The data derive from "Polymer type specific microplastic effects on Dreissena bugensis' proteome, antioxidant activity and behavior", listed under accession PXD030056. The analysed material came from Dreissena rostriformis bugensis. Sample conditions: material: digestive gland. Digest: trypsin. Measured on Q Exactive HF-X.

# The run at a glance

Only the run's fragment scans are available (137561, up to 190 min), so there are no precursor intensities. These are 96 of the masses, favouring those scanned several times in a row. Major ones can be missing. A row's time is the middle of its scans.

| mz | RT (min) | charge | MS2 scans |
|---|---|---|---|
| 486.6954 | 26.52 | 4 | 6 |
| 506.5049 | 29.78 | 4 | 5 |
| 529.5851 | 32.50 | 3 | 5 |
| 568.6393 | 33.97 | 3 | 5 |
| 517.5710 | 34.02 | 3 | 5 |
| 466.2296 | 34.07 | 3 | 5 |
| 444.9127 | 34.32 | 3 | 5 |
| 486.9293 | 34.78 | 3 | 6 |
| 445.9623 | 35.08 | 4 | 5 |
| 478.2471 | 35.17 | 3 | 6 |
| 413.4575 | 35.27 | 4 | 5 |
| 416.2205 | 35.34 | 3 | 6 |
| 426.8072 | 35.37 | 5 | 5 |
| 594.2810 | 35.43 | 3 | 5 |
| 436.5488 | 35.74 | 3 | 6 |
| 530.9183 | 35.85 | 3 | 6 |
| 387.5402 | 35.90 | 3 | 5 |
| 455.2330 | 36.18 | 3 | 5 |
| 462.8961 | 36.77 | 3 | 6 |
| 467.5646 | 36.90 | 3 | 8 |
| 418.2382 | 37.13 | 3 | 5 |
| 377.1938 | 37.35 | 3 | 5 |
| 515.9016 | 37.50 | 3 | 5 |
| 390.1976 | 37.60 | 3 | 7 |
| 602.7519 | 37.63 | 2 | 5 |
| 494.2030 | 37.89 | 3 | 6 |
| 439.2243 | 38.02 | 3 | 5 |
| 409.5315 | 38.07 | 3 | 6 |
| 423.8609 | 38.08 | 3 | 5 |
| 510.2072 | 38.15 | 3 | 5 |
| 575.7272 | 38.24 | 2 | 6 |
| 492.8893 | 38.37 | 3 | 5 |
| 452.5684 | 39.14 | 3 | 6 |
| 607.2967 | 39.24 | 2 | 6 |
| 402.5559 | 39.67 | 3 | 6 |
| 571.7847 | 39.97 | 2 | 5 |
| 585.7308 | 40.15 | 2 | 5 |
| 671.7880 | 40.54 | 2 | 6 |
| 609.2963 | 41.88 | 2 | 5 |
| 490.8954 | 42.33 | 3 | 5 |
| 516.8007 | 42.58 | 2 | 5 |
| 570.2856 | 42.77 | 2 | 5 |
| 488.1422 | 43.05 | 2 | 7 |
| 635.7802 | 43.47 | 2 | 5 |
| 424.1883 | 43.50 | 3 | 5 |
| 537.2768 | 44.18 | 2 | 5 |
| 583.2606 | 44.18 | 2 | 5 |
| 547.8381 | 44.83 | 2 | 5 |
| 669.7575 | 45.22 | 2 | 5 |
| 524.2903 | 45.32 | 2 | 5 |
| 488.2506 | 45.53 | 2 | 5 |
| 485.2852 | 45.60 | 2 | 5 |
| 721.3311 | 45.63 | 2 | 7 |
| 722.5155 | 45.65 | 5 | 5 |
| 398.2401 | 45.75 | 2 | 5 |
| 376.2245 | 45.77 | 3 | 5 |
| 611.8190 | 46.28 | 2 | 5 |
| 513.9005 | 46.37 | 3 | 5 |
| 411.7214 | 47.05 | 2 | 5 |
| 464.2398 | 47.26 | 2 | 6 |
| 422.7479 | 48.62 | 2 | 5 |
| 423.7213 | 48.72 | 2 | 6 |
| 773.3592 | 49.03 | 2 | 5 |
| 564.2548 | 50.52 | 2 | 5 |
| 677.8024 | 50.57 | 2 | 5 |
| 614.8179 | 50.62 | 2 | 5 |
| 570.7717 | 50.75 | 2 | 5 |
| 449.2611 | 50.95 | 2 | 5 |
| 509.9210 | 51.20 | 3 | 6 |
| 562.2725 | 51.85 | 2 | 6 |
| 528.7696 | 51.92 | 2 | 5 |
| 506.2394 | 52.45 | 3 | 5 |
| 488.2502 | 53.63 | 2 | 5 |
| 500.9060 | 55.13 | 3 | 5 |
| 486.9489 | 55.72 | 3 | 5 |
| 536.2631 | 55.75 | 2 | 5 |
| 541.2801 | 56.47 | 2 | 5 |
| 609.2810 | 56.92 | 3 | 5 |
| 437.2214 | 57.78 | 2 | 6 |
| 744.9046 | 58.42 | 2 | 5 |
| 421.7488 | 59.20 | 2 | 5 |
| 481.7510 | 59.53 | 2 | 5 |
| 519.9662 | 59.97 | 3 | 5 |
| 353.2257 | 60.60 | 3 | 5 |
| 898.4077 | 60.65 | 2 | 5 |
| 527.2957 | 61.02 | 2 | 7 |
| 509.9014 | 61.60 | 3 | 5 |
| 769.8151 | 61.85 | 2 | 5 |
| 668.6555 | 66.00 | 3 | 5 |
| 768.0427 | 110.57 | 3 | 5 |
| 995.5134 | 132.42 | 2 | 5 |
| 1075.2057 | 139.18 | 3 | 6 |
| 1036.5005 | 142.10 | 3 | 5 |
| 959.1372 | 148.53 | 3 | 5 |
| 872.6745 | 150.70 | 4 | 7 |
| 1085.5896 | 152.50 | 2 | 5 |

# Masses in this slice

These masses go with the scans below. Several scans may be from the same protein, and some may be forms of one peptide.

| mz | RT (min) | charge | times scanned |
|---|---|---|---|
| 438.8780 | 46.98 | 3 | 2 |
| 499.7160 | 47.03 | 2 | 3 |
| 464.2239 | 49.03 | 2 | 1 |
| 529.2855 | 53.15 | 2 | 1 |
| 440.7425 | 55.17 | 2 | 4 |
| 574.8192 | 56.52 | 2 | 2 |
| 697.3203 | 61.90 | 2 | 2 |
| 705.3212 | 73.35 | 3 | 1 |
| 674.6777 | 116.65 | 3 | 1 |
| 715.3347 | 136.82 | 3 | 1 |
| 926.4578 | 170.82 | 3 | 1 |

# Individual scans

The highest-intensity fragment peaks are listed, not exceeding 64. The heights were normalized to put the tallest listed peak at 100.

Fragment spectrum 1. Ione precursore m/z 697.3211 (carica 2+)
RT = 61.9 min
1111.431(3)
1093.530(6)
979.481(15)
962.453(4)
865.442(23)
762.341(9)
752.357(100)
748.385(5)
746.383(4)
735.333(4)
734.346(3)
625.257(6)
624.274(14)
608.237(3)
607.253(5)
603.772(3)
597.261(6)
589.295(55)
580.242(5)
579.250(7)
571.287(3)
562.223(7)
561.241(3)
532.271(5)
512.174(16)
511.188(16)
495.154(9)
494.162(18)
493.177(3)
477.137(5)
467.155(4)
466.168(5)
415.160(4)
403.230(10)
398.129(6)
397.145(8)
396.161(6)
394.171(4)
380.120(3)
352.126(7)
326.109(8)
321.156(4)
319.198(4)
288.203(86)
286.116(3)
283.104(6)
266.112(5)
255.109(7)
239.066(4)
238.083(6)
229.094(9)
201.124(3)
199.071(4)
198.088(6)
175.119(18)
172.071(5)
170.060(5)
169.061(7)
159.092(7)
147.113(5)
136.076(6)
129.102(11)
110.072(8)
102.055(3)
Labelled peaks:
175.12  y_1
288.20  y_2
403.23  y_3
532.27  y_4
589.30  y_5
752.36  y_6
865.44  y_7
979.48  y_8
1093.53  y_9
415.16  b_5
571.29  y_5-H2O
734.35  y_6-H2O
735.33  y_6-NH3
962.45  y_8-NH3
169.06  b_2-H2O
283.10  b_4-H2O
397.15  b_5-H2O
398.13  b_5-NH3
511.19  b_6-H2O
512.17  b_6-NH3
624.27  b_7-H2O
625.26  b_7-NH3
102.06  a_1
172.07  int GN
229.09  int NN
286.12  int GNN
136.08  immonium Y
Suggested sequence: EGGGNNIYGEDIR
Certainty: 99%
Source protein: Glutathione synthetase (DPMN_140451, A0A9D4JHE7, Dreissena polymorpha)

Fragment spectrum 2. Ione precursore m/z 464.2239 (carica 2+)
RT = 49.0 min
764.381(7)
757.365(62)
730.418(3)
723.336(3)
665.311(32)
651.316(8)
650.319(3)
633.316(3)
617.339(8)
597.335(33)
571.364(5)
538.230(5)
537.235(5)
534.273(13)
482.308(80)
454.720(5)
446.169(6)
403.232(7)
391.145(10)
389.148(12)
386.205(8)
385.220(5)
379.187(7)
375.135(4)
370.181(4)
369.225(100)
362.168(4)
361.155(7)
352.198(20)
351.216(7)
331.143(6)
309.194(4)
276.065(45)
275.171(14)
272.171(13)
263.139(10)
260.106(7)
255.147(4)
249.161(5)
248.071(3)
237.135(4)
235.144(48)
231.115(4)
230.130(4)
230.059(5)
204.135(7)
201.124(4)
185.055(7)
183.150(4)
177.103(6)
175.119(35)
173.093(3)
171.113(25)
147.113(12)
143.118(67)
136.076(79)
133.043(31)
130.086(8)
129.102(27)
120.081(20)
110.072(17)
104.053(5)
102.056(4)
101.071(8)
Labelled peaks:
147.11  y_1
204.14  y_2
275.17  y_3
403.23  y_4
534.27  y_5
665.31  y_6
764.38  y_7
263.14  b_2
129.10  y_1-H2O
130.09  y_1-NH3
385.22  y_4-H2O
386.21  y_4-NH3
235.14  a_2
331.14  int MQA
391.15  int MMQ
101.07  immonium Q
104.05  immonium M
136.08  immonium Y
Suggested sequence: YVMMQAGK
Certainty: 99%
Source protein: Glutathione synthetase (DPMN_140451, A0A9D4JHE7, Dreissena polymorpha)

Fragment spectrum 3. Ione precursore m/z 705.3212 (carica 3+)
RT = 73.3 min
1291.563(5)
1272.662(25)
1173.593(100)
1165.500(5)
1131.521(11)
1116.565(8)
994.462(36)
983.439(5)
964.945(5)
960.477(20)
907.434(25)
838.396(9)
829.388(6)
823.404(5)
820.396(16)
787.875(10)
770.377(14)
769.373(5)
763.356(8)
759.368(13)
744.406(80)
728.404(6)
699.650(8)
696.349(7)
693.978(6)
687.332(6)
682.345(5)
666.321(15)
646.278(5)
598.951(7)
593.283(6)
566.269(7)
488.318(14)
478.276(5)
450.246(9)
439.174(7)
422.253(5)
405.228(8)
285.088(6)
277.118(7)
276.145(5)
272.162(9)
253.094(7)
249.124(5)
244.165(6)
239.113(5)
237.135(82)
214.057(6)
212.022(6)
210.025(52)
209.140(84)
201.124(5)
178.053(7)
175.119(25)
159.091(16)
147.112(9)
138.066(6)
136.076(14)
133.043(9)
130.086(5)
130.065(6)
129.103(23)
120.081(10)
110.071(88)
Labelled peaks:
175.12  y_1
488.32  y_4
820.40  y_7
907.43  y_8
994.46  y_9
1131.52  y_10
566.27  y_10++
1291.56  y_11
646.28  y_11++
759.37  y_13++
787.88  y_14++
838.40  y_15++
439.17  b_3
823.40  b_7
983.44  b_8
829.39  y_15-H2O++
699.65  p-NH3+++
272.16  int TGL
110.07  immonium H
133.04  immonium C(cam)
159.09  immonium W
Suggested sequence: WDHTGLLC[+57.0215]HSSGC[+57.0215]DVTLR
Certainty: 99%
Source protein: Chlorophyllase (DPMN_172789, A0A9D4IEX9, Dreissena polymorpha)

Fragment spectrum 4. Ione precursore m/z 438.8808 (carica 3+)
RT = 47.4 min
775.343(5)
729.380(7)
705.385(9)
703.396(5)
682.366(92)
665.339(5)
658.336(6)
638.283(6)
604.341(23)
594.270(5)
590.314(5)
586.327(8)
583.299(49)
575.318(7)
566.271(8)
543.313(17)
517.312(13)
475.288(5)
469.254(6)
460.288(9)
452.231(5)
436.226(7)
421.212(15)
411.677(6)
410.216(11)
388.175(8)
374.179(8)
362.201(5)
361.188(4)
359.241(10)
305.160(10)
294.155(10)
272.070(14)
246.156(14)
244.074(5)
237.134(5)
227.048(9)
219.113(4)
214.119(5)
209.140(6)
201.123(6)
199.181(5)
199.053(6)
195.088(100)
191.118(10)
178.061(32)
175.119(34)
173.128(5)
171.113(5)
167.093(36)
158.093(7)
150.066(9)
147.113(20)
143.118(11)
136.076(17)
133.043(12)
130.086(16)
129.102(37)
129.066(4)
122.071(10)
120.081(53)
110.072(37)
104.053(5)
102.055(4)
Labelled peaks:
147.11  y_1
362.20  y_4
475.29  y_5
436.23  y_8++
129.10  y_1-H2O
130.09  y_1-NH3
586.33  y_6-NH3
411.68  b_7-H2O++
133.04  a_1
104.05  immonium M
110.07  immonium H
Suggested sequence: C[+57.0215]PSVHMQLAGSK
Certainty: 90%
Source protein: Glutathione synthetase (DPMN_140451, A0A9D4JHE7, Dreissena polymorpha)

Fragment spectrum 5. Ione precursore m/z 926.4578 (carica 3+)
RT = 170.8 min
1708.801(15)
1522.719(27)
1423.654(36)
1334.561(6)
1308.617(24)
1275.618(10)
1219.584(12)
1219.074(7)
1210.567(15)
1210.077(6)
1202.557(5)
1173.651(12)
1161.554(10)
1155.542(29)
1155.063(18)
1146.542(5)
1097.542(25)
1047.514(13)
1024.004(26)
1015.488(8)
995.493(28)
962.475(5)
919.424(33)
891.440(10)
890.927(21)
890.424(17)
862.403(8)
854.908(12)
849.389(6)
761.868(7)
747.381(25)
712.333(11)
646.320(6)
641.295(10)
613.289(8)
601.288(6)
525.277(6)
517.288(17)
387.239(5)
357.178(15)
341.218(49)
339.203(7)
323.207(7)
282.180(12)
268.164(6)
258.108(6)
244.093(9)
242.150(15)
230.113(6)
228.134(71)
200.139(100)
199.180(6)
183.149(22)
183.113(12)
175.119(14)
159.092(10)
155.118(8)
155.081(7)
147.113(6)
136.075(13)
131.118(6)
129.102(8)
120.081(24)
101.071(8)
Labelled peaks:
175.12  y_1
517.29  y_4
646.32  y_5
747.38  y_6
862.40  y_7
919.42  y_8
1047.51  y_9
1161.55  y_10
1308.62  y_11
1423.65  y_12
712.33  y_12++
1522.72  y_13
761.87  y_13++
1708.80  y_14
854.91  y_14++
890.42  y_15++
995.49  y_17++
1024.00  y_18++
1097.54  y_19++
1155.06  y_20++
1219.07  y_21++
1275.62  y_22++
228.13  b_2
341.22  b_3
1015.49  y_18-NH3++
1146.54  y_20-NH3++
1210.08  y_21-H2O++
1210.57  y_21-NH3++
323.21  b_3-H2O
200.14  a_2
155.08  int GP
242.15  int LQ
244.09  int QD
268.16  int GPI
282.18  int PIA
339.20  int GPIA
357.18  int LQD
101.07  immonium Q
120.08  immonium F
159.09  immonium W
890.93  y_15++ M+1
1219.58  y_21++ M+1
Suggested sequence: NLLQDFGPIAWVDFNKGDTEGWVR
Certainty: 99%
Source protein: Uncharacterized protein (DPMN_185310, A0A9D4DK61, Dreissena polymorpha)

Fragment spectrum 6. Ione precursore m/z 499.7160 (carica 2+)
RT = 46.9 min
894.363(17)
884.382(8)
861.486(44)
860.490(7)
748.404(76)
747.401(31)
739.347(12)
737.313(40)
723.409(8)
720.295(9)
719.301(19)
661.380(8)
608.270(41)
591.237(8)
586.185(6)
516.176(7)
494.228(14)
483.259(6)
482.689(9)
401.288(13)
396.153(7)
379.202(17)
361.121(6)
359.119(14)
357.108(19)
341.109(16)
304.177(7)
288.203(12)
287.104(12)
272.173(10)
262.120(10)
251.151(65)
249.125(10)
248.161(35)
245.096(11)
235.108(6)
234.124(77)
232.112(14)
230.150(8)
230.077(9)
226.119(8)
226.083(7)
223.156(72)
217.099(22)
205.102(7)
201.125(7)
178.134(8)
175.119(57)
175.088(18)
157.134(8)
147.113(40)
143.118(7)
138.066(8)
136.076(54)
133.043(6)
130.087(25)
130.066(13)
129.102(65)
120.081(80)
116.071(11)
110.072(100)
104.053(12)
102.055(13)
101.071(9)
Labelled peaks:
147.11  y_1
248.16  y_2
379.20  y_3
494.23  y_4
608.27  y_5
737.31  y_6
884.38  y_7
262.12  b_2
129.10  y_1-H2O
130.09  y_1-NH3
230.15  y_2-H2O
719.30  y_6-H2O
234.12  a_2
341.11  int END-H2O
359.12  int END
361.12  int NDM
102.06  immonium E
104.05  immonium M
120.08  immonium F
Suggested sequence: NFENDMTK
Certainty: 99%
Source protein: Uncharacterized protein (DPMN_185310, A0A9D4DK61, Dreissena polymorpha)

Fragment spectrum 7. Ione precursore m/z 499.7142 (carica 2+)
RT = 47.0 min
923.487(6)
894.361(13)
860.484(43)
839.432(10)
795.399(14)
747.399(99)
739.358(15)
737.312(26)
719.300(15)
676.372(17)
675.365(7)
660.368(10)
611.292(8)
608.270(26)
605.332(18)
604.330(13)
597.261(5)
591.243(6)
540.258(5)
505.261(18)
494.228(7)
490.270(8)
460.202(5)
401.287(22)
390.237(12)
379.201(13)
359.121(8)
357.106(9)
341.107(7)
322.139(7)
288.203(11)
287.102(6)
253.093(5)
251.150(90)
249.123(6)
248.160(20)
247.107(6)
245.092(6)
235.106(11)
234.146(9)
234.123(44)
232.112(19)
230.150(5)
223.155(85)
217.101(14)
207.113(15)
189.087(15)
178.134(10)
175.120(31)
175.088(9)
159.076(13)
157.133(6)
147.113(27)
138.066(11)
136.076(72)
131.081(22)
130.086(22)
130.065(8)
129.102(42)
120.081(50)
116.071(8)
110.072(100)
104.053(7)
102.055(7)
The same precursor as scan 6 and at about the same time. Shared peaks include scan 6's y_1, y_2, y_3, y_4, y_5 and y_6.
Labelled peaks:
147.11  y_1
248.16  y_2
379.20  y_3
494.23  y_4
608.27  y_5
737.31  y_6
129.10  y_1-H2O
130.09  y_1-NH3
230.15  y_2-H2O
591.24  y_5-NH3
719.30  y_6-H2O
245.09  b_2-NH3
234.12  a_2
341.11  int END-H2O
359.12  int END
102.06  immonium E
104.05  immonium M
120.08  immonium F
Suggested sequence: NFENDMTK
Certainty: 99%
Source protein: Uncharacterized protein (DPMN_185310, A0A9D4DK61, Dreissena polymorpha)

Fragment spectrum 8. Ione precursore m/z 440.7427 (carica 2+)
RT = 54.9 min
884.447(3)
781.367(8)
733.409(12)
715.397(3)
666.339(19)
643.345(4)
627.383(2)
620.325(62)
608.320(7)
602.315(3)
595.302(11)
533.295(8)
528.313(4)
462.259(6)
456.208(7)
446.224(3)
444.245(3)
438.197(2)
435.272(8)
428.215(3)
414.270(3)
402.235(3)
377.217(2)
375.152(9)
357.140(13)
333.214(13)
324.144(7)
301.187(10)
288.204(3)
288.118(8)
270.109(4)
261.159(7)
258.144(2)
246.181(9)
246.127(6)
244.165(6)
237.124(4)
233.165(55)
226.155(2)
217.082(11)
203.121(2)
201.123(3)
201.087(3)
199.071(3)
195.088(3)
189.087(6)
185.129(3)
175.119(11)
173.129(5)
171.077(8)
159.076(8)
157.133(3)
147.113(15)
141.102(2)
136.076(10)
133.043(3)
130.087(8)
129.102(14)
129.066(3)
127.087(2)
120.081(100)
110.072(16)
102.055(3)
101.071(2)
Labelled peaks:
147.11  y_1
246.18  y_2
333.21  y_3
462.26  y_4
533.30  y_5
620.33  y_6
733.41  y_7
261.16  b_2
129.10  y_1-H2O
130.09  y_1-NH3
444.25  y_4-H2O
258.14  y_5-H2O++
602.32  y_6-H2O
715.40  y_7-H2O
233.17  a_2
159.08  int SA
173.13  int LS-CO
189.09  int ES-CO
199.07  int ES-H2O
201.09  int AE
201.12  int LS
217.08  int ES
270.11  int SAE-H2O
288.12  int SAE
375.15  int SAES
102.06  immonium E
120.08  immonium F
Suggested sequence: FLSAESVK
Certainty: 99%
Source protein: Uncharacterized protein (DPMN_185310, A0A9D4DK61, Dreissena polymorpha)

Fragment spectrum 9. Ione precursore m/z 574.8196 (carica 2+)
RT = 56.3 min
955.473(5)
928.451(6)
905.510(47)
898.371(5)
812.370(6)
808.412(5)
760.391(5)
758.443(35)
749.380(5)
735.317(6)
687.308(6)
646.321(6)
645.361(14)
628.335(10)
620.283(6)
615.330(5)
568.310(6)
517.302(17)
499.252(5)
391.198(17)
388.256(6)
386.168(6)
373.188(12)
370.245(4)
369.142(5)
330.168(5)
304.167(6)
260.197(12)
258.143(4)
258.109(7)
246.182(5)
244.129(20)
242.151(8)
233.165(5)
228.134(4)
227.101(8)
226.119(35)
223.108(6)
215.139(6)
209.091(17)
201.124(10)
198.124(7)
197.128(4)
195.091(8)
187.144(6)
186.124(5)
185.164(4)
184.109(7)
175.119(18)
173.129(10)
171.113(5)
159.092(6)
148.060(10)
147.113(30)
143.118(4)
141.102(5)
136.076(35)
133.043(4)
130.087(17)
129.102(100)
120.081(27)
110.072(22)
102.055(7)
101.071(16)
Labelled peaks:
147.11  y_1
260.20  y_2
388.26  y_3
517.30  y_4
645.36  y_5
758.44  y_6
905.51  y_7
244.13  b_2
391.20  b_3
129.10  y_1-H2O
130.09  y_1-NH3
370.25  y_3-H2O
628.34  y_5-NH3
226.12  b_2-H2O
227.10  b_2-NH3
373.19  b_3-H2O
242.15  int LQ
258.11  int QE
386.17  int QEQ
499.25  int LQEQ
101.07  immonium Q
102.06  immonium E
120.08  immonium F
Suggested sequence: DKFLQEQIK
Certainty: 99%
Source protein: Uncharacterized protein (DPMN_185310, A0A9D4DK61, Dreissena polymorpha)

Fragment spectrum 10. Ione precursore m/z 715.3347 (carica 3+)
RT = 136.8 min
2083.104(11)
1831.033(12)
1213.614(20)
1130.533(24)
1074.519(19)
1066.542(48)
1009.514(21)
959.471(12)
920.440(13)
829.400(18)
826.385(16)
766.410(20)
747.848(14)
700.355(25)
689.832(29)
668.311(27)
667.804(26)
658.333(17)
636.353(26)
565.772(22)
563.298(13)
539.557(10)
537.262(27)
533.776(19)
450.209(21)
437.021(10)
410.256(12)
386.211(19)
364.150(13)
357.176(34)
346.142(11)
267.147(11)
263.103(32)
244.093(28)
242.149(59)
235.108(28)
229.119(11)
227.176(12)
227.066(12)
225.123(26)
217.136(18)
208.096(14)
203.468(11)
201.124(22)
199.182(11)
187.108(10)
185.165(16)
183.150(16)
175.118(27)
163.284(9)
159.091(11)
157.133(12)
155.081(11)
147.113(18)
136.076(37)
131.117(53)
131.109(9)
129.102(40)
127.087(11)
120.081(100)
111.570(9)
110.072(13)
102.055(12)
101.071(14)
Labelled peaks:
175.12  y_1
450.21  y_3
563.30  y_4
700.36  y_5
829.40  y_6
537.26  y_8++
1130.53  y_9
565.77  y_9++
689.83  y_11++
242.15  b_2
357.18  b_3
386.21  y_3-CH4SO
636.35  y_5-CH4SO
1009.51  y_8-CH4SO
1066.54  y_9-CH4SO
533.78  y_9-CH4SO++
1213.61  y_10-CH4SO
225.12  b_2-NH3
346.14  int FDT-H2O
364.15  int FDT
101.07  immonium Q
102.06  immonium E
110.07  immonium H
120.08  immonium F
Suggested sequence: IQN[+0.9840]FFDTFGPFEHIQM[+15.9949]R
Certainty: 90%
Source protein: Uncharacterized protein (DPMN_185310, A0A9D4DK61, Dreissena polymorpha)

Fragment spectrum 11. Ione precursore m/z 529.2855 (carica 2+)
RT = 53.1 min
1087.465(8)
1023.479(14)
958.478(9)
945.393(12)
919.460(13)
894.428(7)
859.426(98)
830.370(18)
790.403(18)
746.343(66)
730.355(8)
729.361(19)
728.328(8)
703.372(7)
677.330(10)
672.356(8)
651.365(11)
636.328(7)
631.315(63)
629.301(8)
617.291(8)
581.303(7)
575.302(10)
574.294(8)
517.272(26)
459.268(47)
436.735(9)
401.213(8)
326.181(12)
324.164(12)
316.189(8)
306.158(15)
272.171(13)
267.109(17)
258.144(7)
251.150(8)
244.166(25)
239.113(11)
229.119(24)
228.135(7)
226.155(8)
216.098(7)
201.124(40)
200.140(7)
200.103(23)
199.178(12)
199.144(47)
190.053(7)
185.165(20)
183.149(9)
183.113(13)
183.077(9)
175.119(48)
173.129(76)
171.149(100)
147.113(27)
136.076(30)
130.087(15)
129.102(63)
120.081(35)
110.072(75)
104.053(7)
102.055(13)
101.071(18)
Labelled peaks:
175.12  y_1
459.27  y_4
574.29  y_5
859.43  y_8
199.14  b_2
171.15  a_2
101.07  immonium Q
Suggested sequence: VVDGLDVGQR
Certainty: 80%
Source protein: Caspase family p20 domain-containing protein (DPMN_012886, A0A9D4N4A6, Dreissena polymorpha), if the peptide is right

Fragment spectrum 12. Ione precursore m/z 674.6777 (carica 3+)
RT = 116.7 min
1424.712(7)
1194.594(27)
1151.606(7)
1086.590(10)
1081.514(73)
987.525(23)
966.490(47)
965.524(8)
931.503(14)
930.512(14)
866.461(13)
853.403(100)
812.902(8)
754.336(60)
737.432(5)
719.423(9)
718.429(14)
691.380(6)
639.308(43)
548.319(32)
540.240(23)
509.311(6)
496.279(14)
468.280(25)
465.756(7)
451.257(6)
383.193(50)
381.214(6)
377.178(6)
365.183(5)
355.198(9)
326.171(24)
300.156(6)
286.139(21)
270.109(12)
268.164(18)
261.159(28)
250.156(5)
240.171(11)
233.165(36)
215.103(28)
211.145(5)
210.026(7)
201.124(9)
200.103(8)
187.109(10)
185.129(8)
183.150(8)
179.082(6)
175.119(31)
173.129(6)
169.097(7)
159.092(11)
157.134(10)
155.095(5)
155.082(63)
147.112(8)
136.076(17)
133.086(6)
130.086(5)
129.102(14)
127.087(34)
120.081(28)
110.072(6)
Labelled peaks:
147.11  y_1
381.21  y_3
509.31  y_4
737.43  y_6
866.46  y_7
965.52  y_8
1151.61  y_9
1424.71  y_12
215.10  b_2
286.14  b_3
129.10  y_1-H2O
130.09  y_1-NH3
719.42  y_6-H2O
853.40  b_9-H2O
812.90  b_15-NH3++
187.11  a_2
300.16  int DAL
120.08  immonium F
159.09  immonium W
Suggested sequence: VDALAQSADWVELDKFSK
Certainty: 99%
Source protein: Vacuolar protein sorting-associated protein 16 homolog (DPMN_074955, A0A9D4BNX6, Dreissena polymorpha)
Probably co-isolated: GPLDIVDVYSDR/2 at m/z 674.84, with b_2 155.08, y_1 175.12, b_3 268.16, y_3 377.18, b_4 383.19, b_5 496.28, y_4 540.24, y_5 639.31, y_6 754.34, y_8 966.49, y_9 1081.51, y_10 1194.59

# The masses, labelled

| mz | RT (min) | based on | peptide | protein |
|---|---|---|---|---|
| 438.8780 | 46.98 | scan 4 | C[+57.0215]PSVHMQLAGSK | Glutathione synthetase (A0A9D4JHE7) |
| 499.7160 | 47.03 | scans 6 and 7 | NFENDMTK | Uncharacterized protein (A0A9D4DK61) |
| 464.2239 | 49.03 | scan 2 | YVMMQAGK | Glutathione synthetase (A0A9D4JHE7) |
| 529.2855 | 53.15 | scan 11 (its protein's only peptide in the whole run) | VVDGLDVGQR (uncertain) | Caspase family p20 domain-containing protein (A0A9D4N4A6), if the peptide is right (rests on one peptide) |
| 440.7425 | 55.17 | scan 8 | FLSAESVK | Uncharacterized protein (A0A9D4DK61) |
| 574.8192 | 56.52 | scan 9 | DKFLQEQIK | Uncharacterized protein (A0A9D4DK61) |
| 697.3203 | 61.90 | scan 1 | EGGGNNIYGEDIR | Glutathione synthetase (A0A9D4JHE7) |
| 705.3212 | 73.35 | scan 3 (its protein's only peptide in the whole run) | WDHTGLLC[+57.0215]HSSGC[+57.0215]DVTLR | Chlorophyllase (A0A9D4IEX9) (rests on one peptide) |
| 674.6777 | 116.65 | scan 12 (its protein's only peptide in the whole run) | VDALAQSADWVELDKFSK | Vacuolar protein sorting-associated protein 16 homolog (A0A9D4BNX6) (rests on one peptide) |
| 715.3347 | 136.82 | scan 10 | IQN[+0.9840]FFDTFGPFEHIQM[+15.9949]R | Uncharacterized protein (A0A9D4DK61) |
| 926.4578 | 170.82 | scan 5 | NLLQDFGPIAWVDFNKGDTEGWVR | Uncharacterized protein (A0A9D4DK61) |

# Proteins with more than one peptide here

- Scans 1, 2 and 4: 3 peptides of Glutathione synthetase (DPMN_140451, A0A9D4JHE7, Dreissena polymorpha). These scans cover residues 176-183, 308-319 and 381-393 of its 494 residues.
- Scans 5, 6, 7, 8, 9 and 10: 5 peptides of Uncharacterized protein (DPMN_185310, A0A9D4DK61, Dreissena polymorpha). These scans cover residues 243-251, 337-353, 377-384, 432-439 and 459-482 of its 604 residues.